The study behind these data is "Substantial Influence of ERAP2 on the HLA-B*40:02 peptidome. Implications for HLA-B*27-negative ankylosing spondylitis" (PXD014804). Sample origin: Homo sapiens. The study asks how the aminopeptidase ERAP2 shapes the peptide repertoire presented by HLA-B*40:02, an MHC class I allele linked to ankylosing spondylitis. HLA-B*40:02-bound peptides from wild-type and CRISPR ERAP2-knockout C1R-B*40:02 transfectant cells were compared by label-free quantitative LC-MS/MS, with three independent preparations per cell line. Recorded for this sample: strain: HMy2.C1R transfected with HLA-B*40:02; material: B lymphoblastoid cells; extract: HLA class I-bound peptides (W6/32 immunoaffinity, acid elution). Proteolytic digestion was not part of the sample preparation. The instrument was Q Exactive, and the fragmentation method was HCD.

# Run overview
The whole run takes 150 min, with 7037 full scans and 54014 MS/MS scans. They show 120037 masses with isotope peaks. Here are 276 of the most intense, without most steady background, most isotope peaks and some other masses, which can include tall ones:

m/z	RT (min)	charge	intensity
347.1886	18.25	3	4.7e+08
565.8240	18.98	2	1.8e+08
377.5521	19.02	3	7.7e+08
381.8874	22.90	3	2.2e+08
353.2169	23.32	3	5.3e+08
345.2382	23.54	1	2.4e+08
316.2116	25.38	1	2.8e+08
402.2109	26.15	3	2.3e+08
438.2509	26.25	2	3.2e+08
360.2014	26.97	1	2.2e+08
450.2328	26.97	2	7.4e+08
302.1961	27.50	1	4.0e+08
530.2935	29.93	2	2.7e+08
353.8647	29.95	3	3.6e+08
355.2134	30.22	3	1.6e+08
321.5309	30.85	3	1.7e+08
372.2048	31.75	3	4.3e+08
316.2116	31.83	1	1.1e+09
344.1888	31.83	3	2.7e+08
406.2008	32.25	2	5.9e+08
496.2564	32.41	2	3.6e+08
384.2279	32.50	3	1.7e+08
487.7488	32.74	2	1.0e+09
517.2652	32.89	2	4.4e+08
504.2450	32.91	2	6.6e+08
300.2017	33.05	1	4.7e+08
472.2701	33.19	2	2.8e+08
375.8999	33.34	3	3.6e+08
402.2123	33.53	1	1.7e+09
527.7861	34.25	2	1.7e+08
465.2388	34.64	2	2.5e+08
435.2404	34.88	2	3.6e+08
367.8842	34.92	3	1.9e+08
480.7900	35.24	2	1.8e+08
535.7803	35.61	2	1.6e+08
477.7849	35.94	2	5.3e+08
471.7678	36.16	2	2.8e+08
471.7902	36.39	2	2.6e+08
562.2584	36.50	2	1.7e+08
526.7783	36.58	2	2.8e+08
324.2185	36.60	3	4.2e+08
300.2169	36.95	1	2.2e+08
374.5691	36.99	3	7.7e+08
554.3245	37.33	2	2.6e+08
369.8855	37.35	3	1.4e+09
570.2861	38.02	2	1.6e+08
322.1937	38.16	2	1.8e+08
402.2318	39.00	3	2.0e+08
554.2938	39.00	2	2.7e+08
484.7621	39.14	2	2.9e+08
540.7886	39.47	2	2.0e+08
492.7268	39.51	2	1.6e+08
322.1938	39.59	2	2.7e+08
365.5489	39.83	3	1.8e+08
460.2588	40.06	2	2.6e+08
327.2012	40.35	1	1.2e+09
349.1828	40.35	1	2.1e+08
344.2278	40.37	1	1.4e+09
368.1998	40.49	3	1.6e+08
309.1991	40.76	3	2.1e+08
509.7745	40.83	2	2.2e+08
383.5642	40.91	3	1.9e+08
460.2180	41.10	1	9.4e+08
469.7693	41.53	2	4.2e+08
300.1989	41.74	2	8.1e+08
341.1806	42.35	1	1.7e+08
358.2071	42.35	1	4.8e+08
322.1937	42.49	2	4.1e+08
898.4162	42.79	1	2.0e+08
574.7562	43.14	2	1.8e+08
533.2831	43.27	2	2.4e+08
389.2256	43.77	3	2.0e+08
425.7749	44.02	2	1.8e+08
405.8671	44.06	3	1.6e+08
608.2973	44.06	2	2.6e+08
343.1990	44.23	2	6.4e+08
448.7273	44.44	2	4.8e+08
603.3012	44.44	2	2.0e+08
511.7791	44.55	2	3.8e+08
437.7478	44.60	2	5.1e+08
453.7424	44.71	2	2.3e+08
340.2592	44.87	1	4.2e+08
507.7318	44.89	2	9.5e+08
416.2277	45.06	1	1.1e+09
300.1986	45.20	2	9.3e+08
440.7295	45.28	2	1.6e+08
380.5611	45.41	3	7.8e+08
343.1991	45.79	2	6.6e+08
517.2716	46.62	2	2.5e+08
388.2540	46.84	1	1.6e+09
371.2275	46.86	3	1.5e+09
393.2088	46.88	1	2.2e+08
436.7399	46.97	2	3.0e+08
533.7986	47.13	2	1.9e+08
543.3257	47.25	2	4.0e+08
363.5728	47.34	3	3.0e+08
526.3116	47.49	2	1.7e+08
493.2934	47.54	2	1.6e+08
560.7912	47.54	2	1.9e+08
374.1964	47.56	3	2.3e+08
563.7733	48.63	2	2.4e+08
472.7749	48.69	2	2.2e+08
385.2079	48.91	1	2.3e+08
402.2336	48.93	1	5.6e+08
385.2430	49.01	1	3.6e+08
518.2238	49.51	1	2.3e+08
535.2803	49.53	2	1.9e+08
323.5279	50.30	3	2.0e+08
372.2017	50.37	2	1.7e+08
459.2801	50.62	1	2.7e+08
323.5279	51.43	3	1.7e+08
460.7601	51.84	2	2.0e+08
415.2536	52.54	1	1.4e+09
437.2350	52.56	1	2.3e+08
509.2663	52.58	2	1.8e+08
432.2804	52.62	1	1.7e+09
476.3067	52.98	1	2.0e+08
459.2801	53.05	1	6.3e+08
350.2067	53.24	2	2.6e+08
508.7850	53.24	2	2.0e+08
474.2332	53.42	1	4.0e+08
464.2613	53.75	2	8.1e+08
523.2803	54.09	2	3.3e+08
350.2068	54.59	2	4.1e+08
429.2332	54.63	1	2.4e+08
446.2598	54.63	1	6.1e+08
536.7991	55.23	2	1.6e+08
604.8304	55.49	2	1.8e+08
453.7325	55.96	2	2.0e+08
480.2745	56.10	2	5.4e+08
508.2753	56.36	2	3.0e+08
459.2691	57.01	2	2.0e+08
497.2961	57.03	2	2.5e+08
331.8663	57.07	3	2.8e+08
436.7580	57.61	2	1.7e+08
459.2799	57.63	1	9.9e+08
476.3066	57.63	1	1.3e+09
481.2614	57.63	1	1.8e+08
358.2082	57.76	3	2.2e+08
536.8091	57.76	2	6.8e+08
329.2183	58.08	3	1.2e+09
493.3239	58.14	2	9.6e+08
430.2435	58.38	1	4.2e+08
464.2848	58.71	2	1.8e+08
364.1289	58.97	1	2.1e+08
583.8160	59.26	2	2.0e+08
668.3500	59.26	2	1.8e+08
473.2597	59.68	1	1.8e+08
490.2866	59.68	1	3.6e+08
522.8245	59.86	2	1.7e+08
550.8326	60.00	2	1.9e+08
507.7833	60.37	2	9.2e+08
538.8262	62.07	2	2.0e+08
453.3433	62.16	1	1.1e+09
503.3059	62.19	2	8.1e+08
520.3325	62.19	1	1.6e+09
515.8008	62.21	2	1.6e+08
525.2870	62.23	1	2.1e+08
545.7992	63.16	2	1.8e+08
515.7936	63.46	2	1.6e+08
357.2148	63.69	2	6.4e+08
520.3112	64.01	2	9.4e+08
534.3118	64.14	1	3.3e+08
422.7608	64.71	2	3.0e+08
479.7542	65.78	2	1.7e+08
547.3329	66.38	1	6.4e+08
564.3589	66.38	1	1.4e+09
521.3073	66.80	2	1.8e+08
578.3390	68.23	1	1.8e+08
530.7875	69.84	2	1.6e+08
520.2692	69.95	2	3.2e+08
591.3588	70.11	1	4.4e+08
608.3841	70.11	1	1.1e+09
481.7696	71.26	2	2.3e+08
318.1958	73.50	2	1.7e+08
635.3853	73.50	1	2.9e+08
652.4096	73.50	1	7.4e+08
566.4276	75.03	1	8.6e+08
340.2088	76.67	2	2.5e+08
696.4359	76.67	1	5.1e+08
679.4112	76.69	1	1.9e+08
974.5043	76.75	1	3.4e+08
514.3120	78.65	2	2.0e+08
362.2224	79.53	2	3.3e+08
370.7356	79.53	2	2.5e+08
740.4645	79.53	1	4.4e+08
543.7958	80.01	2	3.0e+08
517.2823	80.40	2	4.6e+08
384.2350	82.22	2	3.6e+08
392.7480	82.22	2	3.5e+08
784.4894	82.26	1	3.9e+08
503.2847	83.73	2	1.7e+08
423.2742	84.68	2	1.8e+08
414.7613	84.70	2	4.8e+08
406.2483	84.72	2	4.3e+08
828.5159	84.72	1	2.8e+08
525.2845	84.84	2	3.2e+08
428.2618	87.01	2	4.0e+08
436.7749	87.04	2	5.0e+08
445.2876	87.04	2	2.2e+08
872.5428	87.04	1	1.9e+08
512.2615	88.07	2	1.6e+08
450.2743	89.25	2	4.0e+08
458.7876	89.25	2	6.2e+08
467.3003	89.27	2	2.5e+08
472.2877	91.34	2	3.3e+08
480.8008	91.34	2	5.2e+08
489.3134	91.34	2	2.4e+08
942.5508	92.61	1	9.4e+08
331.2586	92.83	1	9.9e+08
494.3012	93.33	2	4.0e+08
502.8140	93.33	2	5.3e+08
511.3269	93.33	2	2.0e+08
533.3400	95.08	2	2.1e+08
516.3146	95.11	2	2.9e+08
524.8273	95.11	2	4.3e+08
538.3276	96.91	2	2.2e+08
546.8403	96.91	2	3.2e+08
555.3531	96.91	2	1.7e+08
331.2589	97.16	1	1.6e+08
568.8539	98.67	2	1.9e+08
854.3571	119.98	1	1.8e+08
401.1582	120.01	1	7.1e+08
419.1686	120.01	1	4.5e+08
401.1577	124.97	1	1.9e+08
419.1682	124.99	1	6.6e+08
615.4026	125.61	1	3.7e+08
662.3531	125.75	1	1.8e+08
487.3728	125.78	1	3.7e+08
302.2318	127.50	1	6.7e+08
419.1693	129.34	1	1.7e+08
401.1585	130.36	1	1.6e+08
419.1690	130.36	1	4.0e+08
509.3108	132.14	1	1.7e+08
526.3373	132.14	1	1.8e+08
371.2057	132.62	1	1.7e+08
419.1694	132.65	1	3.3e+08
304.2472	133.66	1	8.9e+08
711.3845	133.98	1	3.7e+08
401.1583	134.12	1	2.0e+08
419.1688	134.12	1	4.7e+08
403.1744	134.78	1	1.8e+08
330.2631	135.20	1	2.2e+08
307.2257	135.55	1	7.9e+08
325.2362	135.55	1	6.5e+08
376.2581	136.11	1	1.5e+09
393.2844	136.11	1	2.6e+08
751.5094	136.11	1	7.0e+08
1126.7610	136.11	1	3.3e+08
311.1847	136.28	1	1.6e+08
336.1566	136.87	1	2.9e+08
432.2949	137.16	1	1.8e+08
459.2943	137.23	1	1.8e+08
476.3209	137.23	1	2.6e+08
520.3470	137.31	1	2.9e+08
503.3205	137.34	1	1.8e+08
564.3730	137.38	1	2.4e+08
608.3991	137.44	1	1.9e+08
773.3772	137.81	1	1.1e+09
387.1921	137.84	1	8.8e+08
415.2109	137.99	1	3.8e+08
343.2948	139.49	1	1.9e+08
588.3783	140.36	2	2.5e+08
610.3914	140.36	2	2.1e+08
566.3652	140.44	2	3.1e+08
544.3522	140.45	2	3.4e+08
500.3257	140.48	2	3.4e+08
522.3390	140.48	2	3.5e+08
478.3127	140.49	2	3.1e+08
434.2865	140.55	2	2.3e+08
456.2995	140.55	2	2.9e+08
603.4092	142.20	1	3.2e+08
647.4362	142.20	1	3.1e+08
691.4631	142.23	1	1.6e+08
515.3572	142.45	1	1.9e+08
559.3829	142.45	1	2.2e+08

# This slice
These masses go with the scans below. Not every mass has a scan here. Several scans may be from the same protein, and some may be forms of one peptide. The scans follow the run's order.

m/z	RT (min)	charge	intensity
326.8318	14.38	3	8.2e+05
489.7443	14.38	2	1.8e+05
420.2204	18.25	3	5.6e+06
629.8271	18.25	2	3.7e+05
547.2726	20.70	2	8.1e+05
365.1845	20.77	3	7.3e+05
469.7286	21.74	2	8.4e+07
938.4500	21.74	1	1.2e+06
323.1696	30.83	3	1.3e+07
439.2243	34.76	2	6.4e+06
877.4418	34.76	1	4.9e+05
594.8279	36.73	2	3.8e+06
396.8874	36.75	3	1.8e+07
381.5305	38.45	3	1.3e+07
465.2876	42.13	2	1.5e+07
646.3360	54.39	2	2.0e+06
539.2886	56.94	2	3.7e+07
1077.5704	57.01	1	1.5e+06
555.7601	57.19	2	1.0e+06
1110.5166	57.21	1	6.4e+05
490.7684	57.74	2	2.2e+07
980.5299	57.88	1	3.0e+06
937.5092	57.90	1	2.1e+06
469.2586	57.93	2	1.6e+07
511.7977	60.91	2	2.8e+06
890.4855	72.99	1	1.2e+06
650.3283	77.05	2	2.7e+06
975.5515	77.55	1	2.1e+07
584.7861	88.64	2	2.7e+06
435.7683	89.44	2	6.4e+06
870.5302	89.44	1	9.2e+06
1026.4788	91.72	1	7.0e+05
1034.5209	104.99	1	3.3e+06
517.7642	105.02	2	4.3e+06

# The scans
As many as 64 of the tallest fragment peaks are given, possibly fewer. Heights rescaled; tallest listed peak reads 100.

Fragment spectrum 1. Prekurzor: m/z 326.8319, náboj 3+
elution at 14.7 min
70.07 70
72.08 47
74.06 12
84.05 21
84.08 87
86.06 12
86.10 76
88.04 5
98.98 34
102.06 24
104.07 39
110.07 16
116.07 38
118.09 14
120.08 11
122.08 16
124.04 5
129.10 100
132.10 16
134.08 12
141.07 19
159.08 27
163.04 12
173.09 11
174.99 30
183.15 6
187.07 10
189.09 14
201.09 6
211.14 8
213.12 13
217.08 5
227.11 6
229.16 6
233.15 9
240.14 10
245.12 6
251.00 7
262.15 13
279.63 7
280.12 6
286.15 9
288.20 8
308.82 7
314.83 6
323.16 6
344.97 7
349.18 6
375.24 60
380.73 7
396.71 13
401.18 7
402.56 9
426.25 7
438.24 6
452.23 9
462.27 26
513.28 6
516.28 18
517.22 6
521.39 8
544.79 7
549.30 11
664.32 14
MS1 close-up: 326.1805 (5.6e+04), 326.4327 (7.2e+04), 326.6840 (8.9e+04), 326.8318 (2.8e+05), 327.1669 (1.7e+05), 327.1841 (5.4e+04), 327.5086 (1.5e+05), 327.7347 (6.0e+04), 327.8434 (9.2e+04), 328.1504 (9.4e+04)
Identified fragments: {"y(1)+ +L": 132.10, "y(2)+ +R": 288.20, "y(3)+ +S": 375.24, "y(4)+ +S": 462.27, "y(5)+ +S": 549.30, "y(6)+ +D": 664.32, "y(7)++ +K": 396.71, "b(2)+ +GE": 187.07, "b(5)+ +KDS": 517.22, "y(8)-H2O++": 452.23, "a(2)+": 159.08, "immonium E-H2O": 84.05, "immonium K-NH3": 84.08, "immonium L/I": 86.10, "immonium D": 88.04, "immonium E": 102.06}
Likeliest peptide: GEKDSSSRL [confident]

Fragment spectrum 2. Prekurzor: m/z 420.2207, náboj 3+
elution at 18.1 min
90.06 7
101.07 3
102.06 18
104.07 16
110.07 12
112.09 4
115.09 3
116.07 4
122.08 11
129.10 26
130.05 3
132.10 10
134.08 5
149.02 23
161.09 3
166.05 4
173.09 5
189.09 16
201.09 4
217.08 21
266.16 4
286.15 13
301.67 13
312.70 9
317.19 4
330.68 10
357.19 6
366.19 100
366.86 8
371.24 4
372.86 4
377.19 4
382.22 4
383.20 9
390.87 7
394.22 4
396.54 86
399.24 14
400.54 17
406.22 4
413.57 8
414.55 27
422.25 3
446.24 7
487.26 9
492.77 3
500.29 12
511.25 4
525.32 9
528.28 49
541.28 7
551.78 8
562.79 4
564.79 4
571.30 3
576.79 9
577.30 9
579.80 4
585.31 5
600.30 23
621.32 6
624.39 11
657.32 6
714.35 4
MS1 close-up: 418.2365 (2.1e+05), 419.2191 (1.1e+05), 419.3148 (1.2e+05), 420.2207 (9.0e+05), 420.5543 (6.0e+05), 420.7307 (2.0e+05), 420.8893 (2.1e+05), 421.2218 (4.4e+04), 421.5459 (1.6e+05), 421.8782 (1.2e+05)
Identified fragments: {"y(1)+ +A": 90.06, "y(2)+ +A": 161.09, "y(3)+ +R": 317.19, "y(4)+ +E": 446.24, "y(5)++ +R": 301.67, "y(6)++ +E": 366.19, "y(8)++ +LE": 487.26, "y(9)++ +E": 551.78, "b(2)+ +RE": 286.15, "b(3)+ +L": 399.24, "b(4)+ +E": 528.28, "b(5)+ +E": 657.32, "b(9)++": 585.31, "y(6)-NH3+": 714.35, "y(6)-H2O++": 357.19, "b(4)-NH3+": 511.25, "b(8)-NH3++": 541.28, "b(9)-NH3++": 576.79, "a(3)+": 371.24, "a(4)+": 500.29, "parent-NH3+++": 414.55, "immonium E": 102.06, "immonium R-NH3": 112.09, "b(9)-NH3++ 13C": 577.30}
Likeliest peptide: RELEERERAA [confident]

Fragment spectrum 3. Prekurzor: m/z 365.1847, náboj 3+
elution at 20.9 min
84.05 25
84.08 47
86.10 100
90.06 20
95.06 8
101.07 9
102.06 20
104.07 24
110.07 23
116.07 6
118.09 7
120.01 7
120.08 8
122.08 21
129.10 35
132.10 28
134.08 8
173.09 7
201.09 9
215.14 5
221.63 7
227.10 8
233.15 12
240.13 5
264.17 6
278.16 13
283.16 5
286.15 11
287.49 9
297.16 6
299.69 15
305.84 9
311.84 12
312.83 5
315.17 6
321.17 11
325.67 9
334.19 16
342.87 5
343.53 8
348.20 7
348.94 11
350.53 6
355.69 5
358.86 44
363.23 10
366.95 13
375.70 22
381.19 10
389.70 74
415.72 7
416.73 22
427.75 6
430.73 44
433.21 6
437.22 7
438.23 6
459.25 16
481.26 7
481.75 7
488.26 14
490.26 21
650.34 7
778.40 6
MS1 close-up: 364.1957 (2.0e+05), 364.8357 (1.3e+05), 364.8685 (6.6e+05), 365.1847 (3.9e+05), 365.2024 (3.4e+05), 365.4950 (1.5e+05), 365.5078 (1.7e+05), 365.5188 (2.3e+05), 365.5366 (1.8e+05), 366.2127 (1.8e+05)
Identified fragments: {"y(1)+ +A": 90.06, "b(2)+ +RE": 286.15, "b(5)++ +LGH": 297.16, "b(6)+ +G": 650.34, "b(6)++": 325.67, "b(7)+ +Q": 778.40, "b(7)++": 389.70, "b(8)++ +P": 438.23, "y(2)-H2O+": 201.09, "b(7)-NH3++": 381.19, "immonium E-H2O": 84.05, "immonium L/I": 86.10, "immonium Q": 101.07, "immonium E": 102.06, "immonium H": 110.07}
Likeliest peptide: RELGHGQPEA [confident]

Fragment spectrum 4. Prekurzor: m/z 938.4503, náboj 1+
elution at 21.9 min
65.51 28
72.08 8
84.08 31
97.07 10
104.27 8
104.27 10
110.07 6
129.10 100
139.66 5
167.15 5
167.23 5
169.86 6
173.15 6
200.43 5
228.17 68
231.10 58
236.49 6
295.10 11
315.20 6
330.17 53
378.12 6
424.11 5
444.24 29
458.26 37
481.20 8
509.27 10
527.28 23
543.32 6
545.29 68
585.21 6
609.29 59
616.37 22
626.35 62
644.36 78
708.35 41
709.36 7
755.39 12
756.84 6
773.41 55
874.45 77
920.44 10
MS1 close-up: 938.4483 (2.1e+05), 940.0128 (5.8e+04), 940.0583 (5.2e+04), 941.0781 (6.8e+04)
Identified fragments: {"y(2)+ +EM(+15.99)": 295.10, "y(4)+ +SV": 481.20, "y(5)+ +K": 609.29, "b(2)+ +TE": 231.10, "b(3)+ +V": 330.17, "b(4)+ +K": 458.26, "b(5)+ +S": 545.29, "b(6)+ +V": 644.36, "b(7)+ +E": 773.41, "b(5)-H2O+": 527.28, "b(6)-H2O+": 626.35, "b(7)-H2O+": 755.39, "a(6)+": 616.37, "parent-CH4SO+": 874.45, "parent-H2O+": 920.44, "internal VK": 228.17, "internal VKS": 315.20, "internal EVKS": 444.24, "immonium V": 72.08, "immonium K-NH3": 84.08}
Likeliest peptide: TEVKSVEM(+15.99) [confident]

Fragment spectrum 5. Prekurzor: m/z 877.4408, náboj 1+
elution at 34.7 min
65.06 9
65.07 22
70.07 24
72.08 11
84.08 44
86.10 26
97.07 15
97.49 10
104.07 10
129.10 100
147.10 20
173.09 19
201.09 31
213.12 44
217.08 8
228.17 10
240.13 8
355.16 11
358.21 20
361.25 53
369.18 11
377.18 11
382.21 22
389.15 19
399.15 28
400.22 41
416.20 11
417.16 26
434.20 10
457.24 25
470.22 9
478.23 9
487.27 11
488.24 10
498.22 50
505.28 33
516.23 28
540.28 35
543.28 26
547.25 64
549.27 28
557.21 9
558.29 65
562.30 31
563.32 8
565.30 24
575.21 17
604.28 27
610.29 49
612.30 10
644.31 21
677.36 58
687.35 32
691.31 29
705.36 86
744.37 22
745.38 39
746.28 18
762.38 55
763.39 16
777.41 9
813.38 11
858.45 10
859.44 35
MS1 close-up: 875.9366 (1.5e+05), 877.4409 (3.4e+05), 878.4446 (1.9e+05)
Identified fragments: {"y(2)+ +GP": 173.09, "y(5)+ +GTF": 478.23, "y(6)+ +A": 549.27, "y(7)+ +K": 677.36, "b(2)+ +AE": 201.09, "b(4)+ +KA": 400.22, "b(5)+ +G": 457.24, "b(6)+ +T": 558.29, "b(7)+ +F": 705.36, "b(8)+ +G": 762.38, "b(4)-H2O+": 382.21, "b(6)-H2O+": 540.28, "b(7)-H2O+": 687.35, "b(8)-H2O+": 744.37, "internal KAGT": 358.21, "internal AGTF": 377.18, "immonium P": 70.07, "immonium K-NH3": 84.08}
Likeliest peptide: AEKAGTFGP [confident]

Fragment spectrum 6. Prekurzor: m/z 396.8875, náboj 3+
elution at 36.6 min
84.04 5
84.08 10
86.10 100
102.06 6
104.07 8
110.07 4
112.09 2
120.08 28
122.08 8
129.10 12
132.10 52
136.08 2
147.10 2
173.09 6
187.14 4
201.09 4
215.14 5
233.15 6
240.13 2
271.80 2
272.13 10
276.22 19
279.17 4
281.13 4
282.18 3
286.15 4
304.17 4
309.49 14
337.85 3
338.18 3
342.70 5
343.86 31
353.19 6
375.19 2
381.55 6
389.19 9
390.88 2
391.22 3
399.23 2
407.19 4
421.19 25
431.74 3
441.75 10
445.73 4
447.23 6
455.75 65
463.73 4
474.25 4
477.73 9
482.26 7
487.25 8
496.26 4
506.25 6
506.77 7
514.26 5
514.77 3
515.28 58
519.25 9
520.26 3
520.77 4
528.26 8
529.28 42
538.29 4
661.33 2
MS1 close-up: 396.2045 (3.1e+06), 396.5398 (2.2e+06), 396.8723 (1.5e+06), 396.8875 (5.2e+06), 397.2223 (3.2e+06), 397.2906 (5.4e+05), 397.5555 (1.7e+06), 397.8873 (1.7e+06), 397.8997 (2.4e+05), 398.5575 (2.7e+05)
Identified fragments: {"y(1)+ +L": 132.10, "y(2)+ +F": 279.17, "b(2)+ +RE": 286.15, "b(5)++ +KNR": 342.70, "b(6)++ +P": 391.22, "b(7)++ +E": 455.75, "b(8)++ +F": 529.28, "y(4)-H2O+": 487.25, "b(7)-NH3++": 447.23, "b(8)-NH3++": 520.77, "parent-H2O+++": 390.88, "immonium E-H2O": 84.04, "immonium K-NH3": 84.08, "immonium L/I": 86.10, "immonium E": 102.06, "immonium R-NH3": 112.09, "immonium F": 120.08}
Likeliest peptide: REKNRPEFL [confident]

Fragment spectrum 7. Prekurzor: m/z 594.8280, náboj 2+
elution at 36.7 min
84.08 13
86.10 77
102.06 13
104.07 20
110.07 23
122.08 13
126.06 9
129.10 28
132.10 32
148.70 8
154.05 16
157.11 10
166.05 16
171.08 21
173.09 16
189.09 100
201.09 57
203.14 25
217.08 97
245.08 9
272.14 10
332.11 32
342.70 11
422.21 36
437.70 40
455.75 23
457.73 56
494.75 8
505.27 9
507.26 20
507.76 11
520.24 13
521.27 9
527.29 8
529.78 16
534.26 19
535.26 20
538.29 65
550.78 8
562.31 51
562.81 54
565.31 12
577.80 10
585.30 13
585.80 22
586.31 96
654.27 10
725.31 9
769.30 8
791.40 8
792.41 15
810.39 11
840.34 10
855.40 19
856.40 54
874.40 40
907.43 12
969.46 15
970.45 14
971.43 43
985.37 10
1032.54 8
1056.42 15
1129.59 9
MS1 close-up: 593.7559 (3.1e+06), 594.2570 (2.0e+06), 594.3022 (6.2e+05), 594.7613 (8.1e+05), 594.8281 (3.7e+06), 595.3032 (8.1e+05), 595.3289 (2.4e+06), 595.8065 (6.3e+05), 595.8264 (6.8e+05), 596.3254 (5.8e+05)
Same neutral mass as scan 6, at another charge and at about the same time. Recurring here: that scan's b(5)++, b(7)++ and y(1)+.
Identified fragments: {"y(1)+ +L": 132.10, "y(4)+ +PEF": 505.27, "y(8)+": 1032.54, "b(5)++": 342.70, "b(7)++ +PE": 455.75, "parent-NH3++": 586.31, "immonium K-NH3": 84.08, "immonium L/I": 86.10, "immonium E": 102.06}
Likeliest peptide: REKNRPEFL [fairly confident]

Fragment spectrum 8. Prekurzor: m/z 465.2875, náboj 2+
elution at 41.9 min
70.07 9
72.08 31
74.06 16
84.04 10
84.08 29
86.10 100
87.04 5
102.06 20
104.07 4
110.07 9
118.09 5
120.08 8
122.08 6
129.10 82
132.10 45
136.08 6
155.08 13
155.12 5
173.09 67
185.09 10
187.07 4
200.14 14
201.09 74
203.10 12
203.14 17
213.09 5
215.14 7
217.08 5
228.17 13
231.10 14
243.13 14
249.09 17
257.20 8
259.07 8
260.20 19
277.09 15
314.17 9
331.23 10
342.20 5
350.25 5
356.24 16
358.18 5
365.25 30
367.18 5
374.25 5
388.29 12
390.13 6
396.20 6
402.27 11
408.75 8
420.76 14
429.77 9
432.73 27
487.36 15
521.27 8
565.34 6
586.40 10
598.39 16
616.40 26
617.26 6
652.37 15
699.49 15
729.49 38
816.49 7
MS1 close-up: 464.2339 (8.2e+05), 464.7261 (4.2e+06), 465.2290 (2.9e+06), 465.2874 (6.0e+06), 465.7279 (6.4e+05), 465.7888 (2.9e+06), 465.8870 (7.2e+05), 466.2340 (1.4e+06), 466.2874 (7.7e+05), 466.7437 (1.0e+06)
Identified fragments: {"y(1)+ +L": 132.10, "y(2)+ +K": 260.20, "y(3)+ +K": 388.29, "y(4)+ +V": 487.36, "y(5)+ +E": 616.40, "y(6)+ +L": 729.49, "y(6)++": 365.25, "y(7)++ +E": 429.77, "b(2)+ +AE": 201.09, "b(3)+ +L": 314.17, "y(5)-H2O+": 598.39, "y(6)-H2O++": 356.24, "y(7)-H2O++": 420.76, "b(6)-H2O+": 652.37, "a(2)+": 173.09, "internal EL-CO": 215.14, "internal VK": 228.17, "internal EL": 243.13, "internal KK": 257.20, "internal LEV": 342.20, "immonium V": 72.08, "immonium E-H2O": 84.04, "immonium K-NH3": 84.08, "immonium L/I": 86.10, "immonium E": 102.06}
Likeliest peptide: AELEVKKL [confident]

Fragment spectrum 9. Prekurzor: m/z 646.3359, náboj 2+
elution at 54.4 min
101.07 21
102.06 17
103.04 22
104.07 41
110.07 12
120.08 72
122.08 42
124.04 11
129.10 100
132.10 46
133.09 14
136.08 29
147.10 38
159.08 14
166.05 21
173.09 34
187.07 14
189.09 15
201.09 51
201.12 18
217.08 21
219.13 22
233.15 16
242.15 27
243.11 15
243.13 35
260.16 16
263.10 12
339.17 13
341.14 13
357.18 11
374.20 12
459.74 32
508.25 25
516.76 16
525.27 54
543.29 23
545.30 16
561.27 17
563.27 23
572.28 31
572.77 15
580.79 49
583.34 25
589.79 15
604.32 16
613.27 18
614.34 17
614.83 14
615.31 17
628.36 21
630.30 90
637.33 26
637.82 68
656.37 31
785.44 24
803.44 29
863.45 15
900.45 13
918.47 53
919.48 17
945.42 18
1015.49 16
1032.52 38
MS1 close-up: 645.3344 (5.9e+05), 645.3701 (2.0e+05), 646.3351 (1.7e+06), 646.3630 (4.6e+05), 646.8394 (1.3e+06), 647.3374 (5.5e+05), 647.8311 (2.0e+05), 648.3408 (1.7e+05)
Identified fragments: {"y(1)+ +L": 132.10, "y(2)+ +Q": 260.16, "y(3)+ +N": 374.20, "b(4)+": 543.29, "b(5)+ +I": 656.37, "b(6)+ +F": 803.44, "b(7)+ +D": 918.47, "b(7)++": 459.74, "b(8)+ +N": 1032.52, "b(8)++": 516.76, "b(9)++ +Q": 580.79, "y(2)-H2O+": 242.15, "y(2)-NH3+": 243.13, "y(3)-NH3+": 357.18, "b(4)-H2O+": 525.27, "b(7)-H2O+": 900.45, "b(8)-NH3+": 1015.49, "b(8)-NH3++": 508.25, "b(9)-NH3++": 572.28, "parent-H2O++": 637.33, "parent-NH3++": 637.82, "internal NQ": 243.11, "internal FD": 263.10, "immonium Q": 101.07, "immonium E": 102.06, "immonium F": 120.08}
Likeliest peptide: REKEIFDNQL [confident]

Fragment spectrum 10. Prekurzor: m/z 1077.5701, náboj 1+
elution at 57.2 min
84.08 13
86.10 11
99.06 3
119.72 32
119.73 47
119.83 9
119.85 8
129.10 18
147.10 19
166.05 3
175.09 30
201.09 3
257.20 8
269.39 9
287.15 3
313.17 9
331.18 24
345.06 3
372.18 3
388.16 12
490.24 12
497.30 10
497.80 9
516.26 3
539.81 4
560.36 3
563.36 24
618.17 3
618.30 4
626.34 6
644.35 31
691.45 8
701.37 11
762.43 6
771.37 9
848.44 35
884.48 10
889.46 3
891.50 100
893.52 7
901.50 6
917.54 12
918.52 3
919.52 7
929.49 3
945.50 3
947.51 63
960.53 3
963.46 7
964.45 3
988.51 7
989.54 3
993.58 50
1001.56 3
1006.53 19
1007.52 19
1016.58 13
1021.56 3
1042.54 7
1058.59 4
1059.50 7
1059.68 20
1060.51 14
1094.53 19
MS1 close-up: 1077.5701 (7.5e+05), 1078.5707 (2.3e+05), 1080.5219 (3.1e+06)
Identified fragments: {"y(8)+": 891.50, "b(4)+": 490.24, "b(5)+ +Q": 618.30, "b(8)+ +GLI": 901.50, "b(9)+ +S": 988.51, "b(7)-NH3+": 771.37, "b(8)-NH3+": 884.48, "immonium L/I": 86.10}
Likeliest peptide: GEFRQGLISA [confident]

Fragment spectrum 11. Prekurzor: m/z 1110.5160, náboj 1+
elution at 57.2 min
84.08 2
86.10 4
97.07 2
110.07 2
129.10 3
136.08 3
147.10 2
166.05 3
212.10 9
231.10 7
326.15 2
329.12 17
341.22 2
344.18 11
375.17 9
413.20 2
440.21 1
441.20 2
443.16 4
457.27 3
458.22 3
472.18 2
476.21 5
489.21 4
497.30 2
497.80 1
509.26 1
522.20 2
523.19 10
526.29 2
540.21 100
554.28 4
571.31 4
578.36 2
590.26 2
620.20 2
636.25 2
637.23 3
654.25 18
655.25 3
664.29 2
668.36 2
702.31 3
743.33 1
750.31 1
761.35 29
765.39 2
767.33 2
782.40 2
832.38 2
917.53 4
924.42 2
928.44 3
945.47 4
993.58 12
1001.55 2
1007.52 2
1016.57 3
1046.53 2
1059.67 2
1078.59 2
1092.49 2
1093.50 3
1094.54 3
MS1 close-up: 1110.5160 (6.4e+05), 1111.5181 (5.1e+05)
Identified fragments: {"y(1)+ +M(+15.99)": 166.05, "y(2)+ +Y": 329.12, "y(3)+ +N": 443.16, "y(4)+ +P": 540.21, "y(5)+ +N": 654.25, "y(6)+ +I": 767.33, "b(2)+ +TE": 231.10, "b(3)+ +I": 344.18, "b(4)+ +I": 457.27, "b(5)+ +N": 571.31, "b(6)+ +P": 668.36, "b(7)+ +N": 782.40, "b(8)+ +Y": 945.47, "y(4)-CH4SO+": 476.21, "y(4)-H2O+": 522.20, "y(4)-NH3+": 523.19, "y(5)-CH4SO+": 590.26, "y(5)-NH3+": 637.23, "y(6)-NH3+": 750.31, "b(5)-NH3+": 554.28, "b(8)-NH3+": 928.44, "parent-H2O+": 1092.49, "internal NP": 212.10, "internal NPN": 326.15, "internal IIN": 341.22, "internal PNY": 375.17, "internal NPNY": 489.21, "immonium L/I": 86.10, "immonium Y": 136.08, "parent-H2O+ 13C": 1093.50}
Likeliest peptide: TEIINPNYM(+15.99) [confident]

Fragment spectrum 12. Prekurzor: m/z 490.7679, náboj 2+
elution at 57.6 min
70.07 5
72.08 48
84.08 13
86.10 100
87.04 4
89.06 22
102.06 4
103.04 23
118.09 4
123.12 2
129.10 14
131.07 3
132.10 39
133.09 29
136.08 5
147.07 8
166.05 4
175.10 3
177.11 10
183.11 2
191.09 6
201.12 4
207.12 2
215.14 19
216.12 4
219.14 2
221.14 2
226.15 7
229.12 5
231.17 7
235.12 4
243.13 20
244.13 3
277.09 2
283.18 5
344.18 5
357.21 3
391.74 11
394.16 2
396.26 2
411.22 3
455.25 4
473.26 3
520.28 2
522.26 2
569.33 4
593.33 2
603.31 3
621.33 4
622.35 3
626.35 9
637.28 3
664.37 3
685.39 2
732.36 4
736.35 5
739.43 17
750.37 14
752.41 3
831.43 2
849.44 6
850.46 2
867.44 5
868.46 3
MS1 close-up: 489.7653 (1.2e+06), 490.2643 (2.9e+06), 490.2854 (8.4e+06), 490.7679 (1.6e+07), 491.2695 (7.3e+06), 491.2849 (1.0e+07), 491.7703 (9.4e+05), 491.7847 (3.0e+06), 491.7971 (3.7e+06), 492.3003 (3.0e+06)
Identified fragments: {"y(1)+ +L": 132.10, "y(2)+ +V": 231.17, "y(6)+": 752.41, "y(7)+ +D": 867.44, "b(2)+ +ID": 229.12, "b(3)+ +K": 357.21, "b(4)+ +Y": 520.28, "b(5)+ +T": 621.33, "b(6)+ +E": 750.37, "b(7)+ +V": 849.44, "b(5)-H2O+": 603.31, "b(6)-H2O+": 732.36, "b(7)-H2O+": 831.43, "a(2)+": 201.12, "a(5)+": 593.33, "internal DK": 244.13, "internal YTE": 394.16, "internal KYTE": 522.26, "immonium V": 72.08, "immonium K-NH3": 84.08, "immonium L/I": 86.10, "immonium E": 102.06, "immonium Y": 136.08}
Likeliest peptide: IDKYTEVL [confident]

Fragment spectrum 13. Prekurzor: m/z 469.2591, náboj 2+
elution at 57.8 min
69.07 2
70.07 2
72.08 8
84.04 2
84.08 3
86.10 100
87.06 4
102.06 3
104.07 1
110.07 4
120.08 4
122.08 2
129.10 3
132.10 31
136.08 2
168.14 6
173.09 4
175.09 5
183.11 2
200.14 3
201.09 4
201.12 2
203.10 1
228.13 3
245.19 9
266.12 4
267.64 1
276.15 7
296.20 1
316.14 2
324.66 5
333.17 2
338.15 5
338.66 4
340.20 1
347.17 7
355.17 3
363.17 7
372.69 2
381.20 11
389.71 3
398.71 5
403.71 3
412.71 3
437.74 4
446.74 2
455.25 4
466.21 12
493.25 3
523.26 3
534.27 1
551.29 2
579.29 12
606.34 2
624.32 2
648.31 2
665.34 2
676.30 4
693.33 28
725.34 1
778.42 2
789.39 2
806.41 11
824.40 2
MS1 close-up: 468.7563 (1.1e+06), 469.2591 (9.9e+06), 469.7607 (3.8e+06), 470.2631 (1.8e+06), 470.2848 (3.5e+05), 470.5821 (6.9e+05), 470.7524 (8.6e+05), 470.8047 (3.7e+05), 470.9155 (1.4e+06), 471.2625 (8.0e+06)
Identified fragments: {"y(1)+ +I": 132.10, "y(2)+ +L": 245.19, "b(2)+ +AE": 201.09, "b(3)+ +H": 338.15, "b(4)+ +Q": 466.21, "b(5)+ +I": 579.29, "b(6)+ +N": 693.33, "b(6)++": 347.17, "b(7)+ +L": 806.41, "b(7)++": 403.71, "b(6)-NH3+": 676.30, "b(6)-NH3++": 338.66, "b(7)-NH3+": 789.39, "a(2)+": 173.09, "a(5)+": 551.29, "a(6)+": 665.34, "a(7)+": 778.42, "internal IN-CO": 200.14, "internal IN": 228.13, "internal HQ": 266.12, "internal HQIN": 493.25, "immonium E-H2O": 84.04, "immonium L/I": 86.10, "immonium N": 87.06, "immonium E": 102.06, "immonium H": 110.07}
Likeliest peptide: AEHQINLI [confident]

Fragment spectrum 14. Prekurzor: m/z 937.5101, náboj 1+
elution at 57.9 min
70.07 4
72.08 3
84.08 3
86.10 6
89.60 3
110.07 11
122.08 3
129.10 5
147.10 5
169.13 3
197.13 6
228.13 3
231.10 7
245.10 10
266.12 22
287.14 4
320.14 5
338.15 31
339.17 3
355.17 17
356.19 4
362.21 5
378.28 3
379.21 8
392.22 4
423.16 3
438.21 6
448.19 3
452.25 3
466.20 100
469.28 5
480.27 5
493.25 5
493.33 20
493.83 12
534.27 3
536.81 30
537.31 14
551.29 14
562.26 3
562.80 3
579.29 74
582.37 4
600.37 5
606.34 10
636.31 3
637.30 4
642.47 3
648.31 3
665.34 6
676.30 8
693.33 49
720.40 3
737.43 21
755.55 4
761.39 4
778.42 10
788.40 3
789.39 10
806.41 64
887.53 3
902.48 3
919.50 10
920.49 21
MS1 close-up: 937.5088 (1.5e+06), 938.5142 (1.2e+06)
The same neutral mass as scan 13, in a different charge state and at about the same time. The peaks in common include that scan's b(3)+, b(4)+, b(5)+, b(6)+ and b(7)+.
Identified fragments: {"y(5)+": 600.37, "y(6)+ +H": 737.43, "b(3)+ +AEH": 338.15, "b(4)+ +Q": 466.20, "b(5)+ +I": 579.29, "b(6)+ +N": 693.33, "b(7)+ +L": 806.41, "y(6)-NH3+": 720.40, "b(4)-H2O+": 448.19, "b(5)-NH3+": 562.26, "b(6)-NH3+": 676.30, "b(7)-H2O+": 788.40, "b(7)-NH3+": 789.39, "a(4)+": 438.21, "a(5)+": 551.29, "a(6)+": 665.34, "a(7)+": 778.42, "parent-H2O+": 919.50, "parent-NH3+": 920.49, "internal IN": 228.13, "internal HQ": 266.12, "internal QIN": 356.19, "internal HQI": 379.21, "internal QINL": 469.28, "internal HQIN": 493.25, "immonium L/I": 86.10, "immonium H": 110.07}
Likeliest peptide: AEHQINLI [confident]

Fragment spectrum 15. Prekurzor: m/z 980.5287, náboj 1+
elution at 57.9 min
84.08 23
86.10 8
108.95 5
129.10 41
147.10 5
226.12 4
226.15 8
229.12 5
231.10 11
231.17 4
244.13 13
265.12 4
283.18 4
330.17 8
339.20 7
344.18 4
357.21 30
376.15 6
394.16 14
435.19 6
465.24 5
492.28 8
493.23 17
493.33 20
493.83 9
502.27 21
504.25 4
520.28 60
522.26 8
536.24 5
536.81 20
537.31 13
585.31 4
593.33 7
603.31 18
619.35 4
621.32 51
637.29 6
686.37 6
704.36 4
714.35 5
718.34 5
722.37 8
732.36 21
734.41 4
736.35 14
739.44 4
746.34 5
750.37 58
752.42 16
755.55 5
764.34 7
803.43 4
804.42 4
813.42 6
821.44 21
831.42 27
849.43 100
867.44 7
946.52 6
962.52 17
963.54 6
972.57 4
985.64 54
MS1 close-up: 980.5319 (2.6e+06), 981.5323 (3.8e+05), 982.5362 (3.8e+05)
The same neutral mass as scan 12, at another charge and at about the same time. The peaks in common include scan 12's b(3)+, b(4)+, b(5)+, b(6)+, b(7)+, y(2)+, y(6)+ and y(7)+.
Identified fragments: {"y(2)+ +VL": 231.17, "y(6)+": 752.42, "y(7)+ +D": 867.44, "b(2)+ +ID": 229.12, "b(3)+ +K": 357.21, "b(4)+ +Y": 520.28, "b(5)+ +T": 621.32, "b(6)+ +E": 750.37, "b(7)+ +V": 849.43, "y(6)-H2O+": 734.41, "b(4)-H2O+": 502.27, "b(5)-H2O+": 603.31, "b(6)-H2O+": 732.36, "b(7)-H2O+": 831.42, "a(4)+": 492.28, "a(5)+": 593.33, "a(6)+": 722.37, "a(7)+": 821.44, "parent-H2O+": 962.52, "internal TE": 231.10, "internal DK": 244.13, "internal YT": 265.12, "internal TEV": 330.17, "internal YTE": 394.16, "internal YTEV": 493.23, "internal KYTE": 522.26, "immonium K-NH3": 84.08, "immonium L/I": 86.10}
Likeliest peptide: IDKYTEVL [confident]

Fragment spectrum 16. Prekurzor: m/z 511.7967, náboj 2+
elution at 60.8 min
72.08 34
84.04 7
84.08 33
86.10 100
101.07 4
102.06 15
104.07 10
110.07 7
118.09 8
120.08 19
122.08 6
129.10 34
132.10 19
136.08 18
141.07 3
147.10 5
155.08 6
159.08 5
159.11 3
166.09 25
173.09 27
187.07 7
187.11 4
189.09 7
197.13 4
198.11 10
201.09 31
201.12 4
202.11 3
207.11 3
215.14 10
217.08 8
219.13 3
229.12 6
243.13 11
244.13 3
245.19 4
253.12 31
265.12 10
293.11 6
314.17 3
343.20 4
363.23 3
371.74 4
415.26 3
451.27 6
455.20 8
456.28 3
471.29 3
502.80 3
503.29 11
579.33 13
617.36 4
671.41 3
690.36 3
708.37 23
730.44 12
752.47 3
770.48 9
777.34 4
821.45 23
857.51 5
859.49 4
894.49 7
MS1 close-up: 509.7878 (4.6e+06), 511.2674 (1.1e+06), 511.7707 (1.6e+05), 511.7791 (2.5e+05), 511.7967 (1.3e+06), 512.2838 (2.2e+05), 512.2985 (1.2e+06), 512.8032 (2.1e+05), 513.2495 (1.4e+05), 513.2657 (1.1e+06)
Identified fragments: {"y(1)+ +F": 166.09, "y(2)+ +S": 253.12, "y(8)+": 894.49, "b(2)+ +KD": 244.13, "b(3)+ +V": 343.20, "b(4)+ +K": 471.29, "b(6)+ +IS": 671.41, "b(7)+ +V": 770.48, "b(8)+ +S": 857.51, "b(7)-H2O+": 752.47, "parent-H2O++": 502.80, "parent-NH3++": 503.29, "internal DVKI": 456.28, "immonium V": 72.08, "immonium K-NH3": 84.08, "immonium L/I": 86.10, "immonium F": 120.08}
Likeliest peptide: KDVKISVSF [confident]
Likely also present: AEIEQYRL (2+, m/z 511.27): y(1)+ 132.10, b(2)+ 201.09, b(3)+ 314.17, y(3)+ 451.27, y(4)+ 579.33, y(5)+ 708.37, y(6)+ 821.45

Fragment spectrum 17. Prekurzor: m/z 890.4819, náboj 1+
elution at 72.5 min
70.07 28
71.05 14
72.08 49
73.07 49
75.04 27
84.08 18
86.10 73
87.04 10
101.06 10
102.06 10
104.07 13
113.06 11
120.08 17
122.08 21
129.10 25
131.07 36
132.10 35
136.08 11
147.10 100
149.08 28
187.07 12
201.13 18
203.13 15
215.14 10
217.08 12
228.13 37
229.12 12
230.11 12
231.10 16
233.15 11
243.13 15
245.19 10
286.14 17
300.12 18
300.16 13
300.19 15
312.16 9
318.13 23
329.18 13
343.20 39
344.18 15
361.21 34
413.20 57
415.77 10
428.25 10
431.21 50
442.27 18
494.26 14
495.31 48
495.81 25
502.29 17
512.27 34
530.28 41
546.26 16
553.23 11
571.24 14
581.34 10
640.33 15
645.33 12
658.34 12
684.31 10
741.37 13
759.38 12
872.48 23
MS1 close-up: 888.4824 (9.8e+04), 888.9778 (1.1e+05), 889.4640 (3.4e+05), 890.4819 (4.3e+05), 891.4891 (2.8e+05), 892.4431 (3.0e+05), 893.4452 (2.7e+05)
Identified fragments: {"y(1)+ +L": 132.10, "y(2)+ +T": 233.15, "y(3)+ +Q": 361.21, "b(2)+ +TE": 231.10, "b(3)+ +S": 318.13, "b(4)+ +L": 431.21, "b(5)+ +V": 530.28, "b(6)+ +Q": 658.34, "b(7)+ +T": 759.38, "y(2)-H2O+": 215.14, "y(3)-H2O+": 343.20, "y(4)-H2O+": 442.27, "b(4)-H2O+": 413.20, "b(5)-H2O+": 512.27, "b(6)-H2O+": 640.33, "b(7)-H2O+": 741.37, "a(5)+": 502.29, "parent-H2O+": 872.48, "internal SLV": 300.19, "internal VQT": 329.18, "internal SLVQ": 428.25, "immonium V": 72.08, "immonium L/I": 86.10, "immonium E": 102.06}
Likeliest peptide: TESLVQTL [confident]

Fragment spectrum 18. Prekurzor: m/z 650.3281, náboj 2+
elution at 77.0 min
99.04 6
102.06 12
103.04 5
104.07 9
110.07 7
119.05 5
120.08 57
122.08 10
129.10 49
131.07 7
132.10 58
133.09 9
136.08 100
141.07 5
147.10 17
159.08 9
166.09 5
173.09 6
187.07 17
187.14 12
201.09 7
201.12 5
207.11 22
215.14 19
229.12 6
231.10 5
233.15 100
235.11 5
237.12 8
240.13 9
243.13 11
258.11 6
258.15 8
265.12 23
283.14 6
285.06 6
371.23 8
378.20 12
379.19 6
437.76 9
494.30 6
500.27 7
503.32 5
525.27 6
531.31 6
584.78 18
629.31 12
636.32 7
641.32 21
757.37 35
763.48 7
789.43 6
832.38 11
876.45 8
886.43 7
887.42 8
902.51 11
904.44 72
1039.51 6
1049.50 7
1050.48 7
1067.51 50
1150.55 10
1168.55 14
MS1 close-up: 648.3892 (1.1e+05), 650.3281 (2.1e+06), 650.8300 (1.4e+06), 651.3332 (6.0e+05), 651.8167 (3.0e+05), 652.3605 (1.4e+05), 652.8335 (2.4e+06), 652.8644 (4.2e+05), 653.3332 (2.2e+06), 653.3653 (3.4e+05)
Identified fragments: {"y(1)+ +L": 132.10, "y(2)+ +T": 233.15, "b(2)+ +KE": 258.15, "b(3)+ +L": 371.23, "b(4)+ +E": 500.27, "b(5)+ +E": 629.31, "b(6)+ +Q": 757.37, "b(6)++": 379.19, "b(7)+ +F": 904.44, "b(8)+ +Y": 1067.51, "b(9)+ +T": 1168.55, "b(9)++": 584.78, "y(2)-H2O+": 215.14, "y(3)-H2O+": 378.20, "y(4)-H2O+": 525.27, "b(2)-H2O+": 240.13, "b(7)-H2O+": 886.43, "b(7)-NH3+": 887.42, "b(8)-H2O+": 1049.50, "b(8)-NH3+": 1050.48, "b(9)-H2O+": 1150.55, "a(7)+": 876.45, "a(8)+": 1039.51, "parent-H2O++": 641.32, "internal YT-CO": 237.12, "internal EL": 243.13, "internal EQ": 258.11, "internal YT": 265.12, "immonium E": 102.06, "immonium F": 120.08, "immonium Y": 136.08}
Likeliest peptide: KELEEQFYTL [confident]

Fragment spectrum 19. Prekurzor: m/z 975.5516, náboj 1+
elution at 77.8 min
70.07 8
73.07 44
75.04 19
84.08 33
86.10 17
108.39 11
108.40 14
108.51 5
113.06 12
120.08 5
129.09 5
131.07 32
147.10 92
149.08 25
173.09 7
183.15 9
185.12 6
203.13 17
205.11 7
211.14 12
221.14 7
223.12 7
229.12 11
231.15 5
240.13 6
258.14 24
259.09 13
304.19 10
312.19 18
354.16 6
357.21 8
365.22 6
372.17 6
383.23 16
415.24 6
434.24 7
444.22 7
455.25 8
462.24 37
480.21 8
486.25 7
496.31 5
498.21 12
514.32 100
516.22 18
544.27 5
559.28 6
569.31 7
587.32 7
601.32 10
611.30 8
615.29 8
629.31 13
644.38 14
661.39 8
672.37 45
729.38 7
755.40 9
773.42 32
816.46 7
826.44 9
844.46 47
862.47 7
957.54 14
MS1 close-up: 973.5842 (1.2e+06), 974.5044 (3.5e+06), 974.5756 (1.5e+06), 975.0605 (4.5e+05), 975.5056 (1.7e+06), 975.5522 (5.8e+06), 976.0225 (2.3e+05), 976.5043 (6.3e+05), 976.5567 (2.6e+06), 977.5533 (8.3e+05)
Identified fragments: {"y(3)+ +TAI": 304.19, "y(5)+ +PI": 514.32, "y(6)+ +F": 661.39, "b(2)+ +KE": 258.14, "b(4)+ +GF": 462.24, "b(5)+ +P": 559.28, "b(6)+ +I": 672.37, "b(7)+ +T": 773.42, "b(8)+ +A": 844.46, "y(5)-H2O+": 496.31, "b(4)-H2O+": 444.22, "b(7)-H2O+": 755.40, "b(8)-H2O+": 826.44, "a(4)+": 434.24, "a(6)+": 644.38, "a(8)+": 816.46, "parent-H2O+": 957.54, "internal PIT": 312.19, "internal PITA": 383.23, "internal GFPI": 415.24, "immonium P": 70.07, "immonium K-NH3": 84.08, "immonium L/I": 86.10, "immonium F": 120.08}
Likeliest peptide: KEGFPITAI [tentative] or KEGFPITAL [doubtful]

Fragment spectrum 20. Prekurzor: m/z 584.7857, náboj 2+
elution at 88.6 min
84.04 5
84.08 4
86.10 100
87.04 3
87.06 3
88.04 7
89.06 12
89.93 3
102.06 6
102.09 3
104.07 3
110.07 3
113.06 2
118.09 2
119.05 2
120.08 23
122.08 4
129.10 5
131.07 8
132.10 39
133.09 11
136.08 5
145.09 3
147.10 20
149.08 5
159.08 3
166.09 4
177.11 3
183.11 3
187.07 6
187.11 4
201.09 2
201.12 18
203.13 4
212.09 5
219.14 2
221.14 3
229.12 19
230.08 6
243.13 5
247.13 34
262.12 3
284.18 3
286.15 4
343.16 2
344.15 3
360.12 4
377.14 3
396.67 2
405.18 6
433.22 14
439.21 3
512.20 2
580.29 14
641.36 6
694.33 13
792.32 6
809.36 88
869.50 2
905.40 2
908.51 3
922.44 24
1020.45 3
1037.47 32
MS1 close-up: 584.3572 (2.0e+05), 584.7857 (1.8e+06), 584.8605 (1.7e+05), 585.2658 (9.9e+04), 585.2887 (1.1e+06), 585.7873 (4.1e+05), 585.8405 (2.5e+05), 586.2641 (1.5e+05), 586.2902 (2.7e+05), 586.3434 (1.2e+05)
Identified fragments: {"y(1)+ +L": 132.10, "y(2)+ +D": 247.13, "b(2)+ +RE": 286.15, "b(3)+ +F": 433.22, "b(4)+ +F": 580.29, "b(5)+ +N": 694.33, "b(6)+ +D": 809.36, "b(6)++": 405.18, "b(7)+ +L": 922.44, "b(8)+ +D": 1037.47, "y(2)-H2O+": 229.12, "b(6)-NH3+": 792.32, "b(6)-NH3++": 396.67, "b(8)-NH3+": 1020.45, "internal ND": 230.08, "internal FN": 262.12, "internal NDL": 343.16, "internal DLD": 344.15, "internal FND": 377.14, "immonium E-H2O": 84.04, "immonium L/I": 86.10, "immonium N": 87.06, "immonium D": 88.04, "immonium E": 102.06, "immonium F": 120.08}
Likeliest peptide: REFFNDLDL [confident]

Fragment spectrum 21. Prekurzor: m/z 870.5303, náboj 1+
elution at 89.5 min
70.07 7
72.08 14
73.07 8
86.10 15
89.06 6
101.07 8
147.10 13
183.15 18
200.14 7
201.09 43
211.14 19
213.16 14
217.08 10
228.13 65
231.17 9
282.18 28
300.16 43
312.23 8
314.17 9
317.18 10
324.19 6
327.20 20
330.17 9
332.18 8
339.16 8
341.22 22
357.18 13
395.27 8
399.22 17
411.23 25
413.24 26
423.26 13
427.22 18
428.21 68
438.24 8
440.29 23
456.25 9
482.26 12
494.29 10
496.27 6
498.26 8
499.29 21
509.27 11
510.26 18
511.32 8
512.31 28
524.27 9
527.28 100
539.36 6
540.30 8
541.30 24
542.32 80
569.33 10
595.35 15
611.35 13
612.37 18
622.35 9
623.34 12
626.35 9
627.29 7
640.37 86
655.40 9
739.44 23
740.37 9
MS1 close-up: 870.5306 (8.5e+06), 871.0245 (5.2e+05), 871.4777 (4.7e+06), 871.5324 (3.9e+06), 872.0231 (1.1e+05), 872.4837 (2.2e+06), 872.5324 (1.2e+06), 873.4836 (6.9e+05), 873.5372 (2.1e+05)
Identified fragments: {"y(2)+ +VL": 231.17, "b(2)+ +AE": 201.09, "b(3)+ +V": 300.16, "b(4)+ +Q": 428.21, "b(5)+ +V": 527.28, "b(6)+ +L": 640.37, "b(7)+ +V": 739.44, "y(2)-H2O+": 213.16, "b(5)-H2O+": 509.27, "b(5)-NH3+": 510.26, "b(6)-H2O+": 622.35, "b(6)-NH3+": 623.34, "a(5)+": 499.29, "a(6)+": 612.37, "internal VLV": 312.23, "internal VQV": 327.20, "internal EVQ-H2O": 339.16, "internal QVL": 341.22, "internal EVQ": 357.18, "internal VQVL": 440.29, "internal EVQV": 456.25, "immonium V": 72.08, "immonium L/I": 86.10, "immonium Q": 101.07}
Likeliest peptide: AEVQVLVL [fairly confident]

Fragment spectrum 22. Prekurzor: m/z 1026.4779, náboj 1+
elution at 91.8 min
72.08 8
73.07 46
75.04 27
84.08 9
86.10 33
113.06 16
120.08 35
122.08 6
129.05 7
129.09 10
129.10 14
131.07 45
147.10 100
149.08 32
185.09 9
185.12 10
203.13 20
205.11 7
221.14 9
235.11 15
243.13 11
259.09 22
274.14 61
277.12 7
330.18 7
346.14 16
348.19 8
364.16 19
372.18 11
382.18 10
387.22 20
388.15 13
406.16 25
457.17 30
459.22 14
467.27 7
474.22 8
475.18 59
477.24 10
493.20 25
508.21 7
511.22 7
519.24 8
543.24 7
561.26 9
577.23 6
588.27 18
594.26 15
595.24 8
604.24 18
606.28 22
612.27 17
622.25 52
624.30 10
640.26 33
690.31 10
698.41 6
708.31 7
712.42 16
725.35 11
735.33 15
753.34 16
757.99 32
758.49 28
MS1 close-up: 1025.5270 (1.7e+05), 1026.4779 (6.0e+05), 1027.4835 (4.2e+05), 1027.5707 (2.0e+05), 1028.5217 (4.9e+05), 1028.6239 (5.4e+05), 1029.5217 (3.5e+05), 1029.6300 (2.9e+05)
Identified fragments: {"y(3)+ +PSA": 274.14, "y(4)+ +I": 387.22, "b(2)+ +EE": 259.09, "b(3)+ +F": 406.16, "b(5)+ +SF": 640.26, "b(6)+ +I": 753.34, "b(4)-H2O+": 475.18, "b(5)-H2O+": 622.25, "b(6)-H2O+": 735.33, "a(5)+": 612.27, "a(6)+": 725.35, "internal SFI-H2O": 330.18, "internal SFI": 348.19, "internal FSF-H2O": 364.16, "internal FSF": 382.18, "internal EFSF": 511.22, "immonium L/I": 86.10, "immonium F": 120.08}
Likeliest peptide: EEFSFIPSA [confident]

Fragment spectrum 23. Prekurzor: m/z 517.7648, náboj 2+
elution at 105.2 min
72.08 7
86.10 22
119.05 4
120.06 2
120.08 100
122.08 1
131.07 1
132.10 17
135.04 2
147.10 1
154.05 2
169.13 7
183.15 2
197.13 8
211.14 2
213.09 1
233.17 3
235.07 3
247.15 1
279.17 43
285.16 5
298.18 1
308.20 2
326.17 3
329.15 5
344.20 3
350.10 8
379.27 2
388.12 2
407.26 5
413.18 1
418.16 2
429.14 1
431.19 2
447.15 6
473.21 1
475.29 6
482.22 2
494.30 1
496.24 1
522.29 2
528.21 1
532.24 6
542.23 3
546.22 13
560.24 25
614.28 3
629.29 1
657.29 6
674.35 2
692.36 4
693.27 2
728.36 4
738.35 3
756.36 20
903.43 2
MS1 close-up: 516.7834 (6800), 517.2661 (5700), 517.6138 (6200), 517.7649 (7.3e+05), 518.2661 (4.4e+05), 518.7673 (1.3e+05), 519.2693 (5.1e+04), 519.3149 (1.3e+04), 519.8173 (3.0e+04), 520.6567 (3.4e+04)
Identified fragments: {"y(1)+ +L": 132.10, "y(2)+ +F": 279.17, "y(4)+ +PV": 475.29, "b(2)+ +SM(+15.99)": 235.07, "b(3)+ +D": 350.10, "b(4)+ +P": 447.15, "b(5)+ +L": 560.24, "b(6)+ +P": 657.29, "b(7)+ +V": 756.36, "b(8)+ +F": 903.43, "b(4)-H2O+": 429.14, "b(5)-CH4SO+": 496.24, "b(5)-H2O+": 542.23, "b(7)-CH4SO+": 692.36, "b(7)-H2O+": 738.35, "a(5)+": 532.24, "a(7)+": 728.36, "internal PV-CO": 169.13, "internal PL-CO": 183.15, "internal PV": 197.13, "internal PL": 211.14, "internal DP": 213.09, "internal VF": 247.15, "internal PLP": 308.20, "internal DPL": 326.17, "internal PVF": 344.20, "internal PLPV": 407.26, "internal M(+15.99)DPL": 473.21, "immonium V": 72.08, "immonium L/I": 86.10, "immonium F": 120.08}
Likeliest peptide: SM(+15.99)DPLPVFL [fairly confident]

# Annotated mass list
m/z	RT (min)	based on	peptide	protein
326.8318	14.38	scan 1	GEKDSSSRL	AFF3
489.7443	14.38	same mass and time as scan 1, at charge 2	GEKDSSSRL	AFF3
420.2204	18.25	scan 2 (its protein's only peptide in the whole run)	RELEERERAA	CWC15 (rests on one peptide)
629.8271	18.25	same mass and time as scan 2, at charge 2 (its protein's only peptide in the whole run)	RELEERERAA	CWC15 (rests on one peptide)
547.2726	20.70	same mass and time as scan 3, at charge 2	RELGHGQPEA	HDAC7
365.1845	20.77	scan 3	RELGHGQPEA	HDAC7
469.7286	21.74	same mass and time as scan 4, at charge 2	TEVKSVEM(+15.99)	EEF1A1 (or a close relative)
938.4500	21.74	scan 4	TEVKSVEM(+15.99)	EEF1A1 (or a close relative)
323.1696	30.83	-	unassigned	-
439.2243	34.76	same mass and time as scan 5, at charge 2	AEKAGTFGP	TRAPPC4
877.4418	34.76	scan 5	AEKAGTFGP	TRAPPC4
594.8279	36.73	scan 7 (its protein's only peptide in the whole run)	REKNRPEFL	SENP5 (rests on one peptide)
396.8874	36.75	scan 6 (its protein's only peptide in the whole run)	REKNRPEFL	SENP5 (rests on one peptide)
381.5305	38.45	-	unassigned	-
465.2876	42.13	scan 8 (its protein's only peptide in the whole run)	AELEVKKL	SLAIN1 (rests on one peptide)
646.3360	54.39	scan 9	REKEIFDNQL	PWWP3A
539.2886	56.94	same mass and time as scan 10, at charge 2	GEFRQGLISA	ZNF598
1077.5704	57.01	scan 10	GEFRQGLISA	ZNF598
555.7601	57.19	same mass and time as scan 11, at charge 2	TEIINPNYM(+15.99)	INPP5D
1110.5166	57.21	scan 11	TEIINPNYM(+15.99)	INPP5D
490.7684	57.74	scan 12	IDKYTEVL	RPL13A
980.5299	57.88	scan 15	IDKYTEVL	RPL13A
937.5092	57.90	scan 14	AEHQINLI	RPS12
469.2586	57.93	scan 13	AEHQINLI	RPS12
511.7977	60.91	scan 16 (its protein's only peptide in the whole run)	KDVKISVSF	DGCR8 (rests on one peptide)
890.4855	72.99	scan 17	TESLVQTL	CDK12
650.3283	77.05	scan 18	KELEEQFYTL	AFF3
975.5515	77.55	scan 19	KEGFPITAI (I or L uncertain)	CDK12 (or a close relative)
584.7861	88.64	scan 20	REFFNDLDL	AFF3
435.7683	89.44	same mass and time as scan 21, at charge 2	AEVQVLVL	RPL13A
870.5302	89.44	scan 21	AEVQVLVL	RPL13A
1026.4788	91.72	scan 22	EEFSFIPSA	CDK12
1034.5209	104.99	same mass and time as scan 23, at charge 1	SM(+15.99)DPLPVFL	POGZ
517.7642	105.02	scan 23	SM(+15.99)DPLPVFL	POGZ

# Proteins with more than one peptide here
- Scans 1, 18 and 20: 3 peptides of AF4/FMR2 family member 3 (AFF3, P51826). These scans cover residues 736-745, 837-845 and 1186-1194 of its 1226 residues.
- Scans 12, 15 and 21: 2 peptides of Large ribosomal subunit protein uL13 (RPL13A, P40429). These scans cover residues 2-9 and 189-196 of its 203 residues.
- Scans 17, 19 and 22: 3 peptides of Cyclin-dependent kinase 12 (CDK12, Q9NYV4). These scans cover residues 764-772, 984-992 and 1363-1370 of its 1490 residues. 1 of the peptides could also come from a close relative.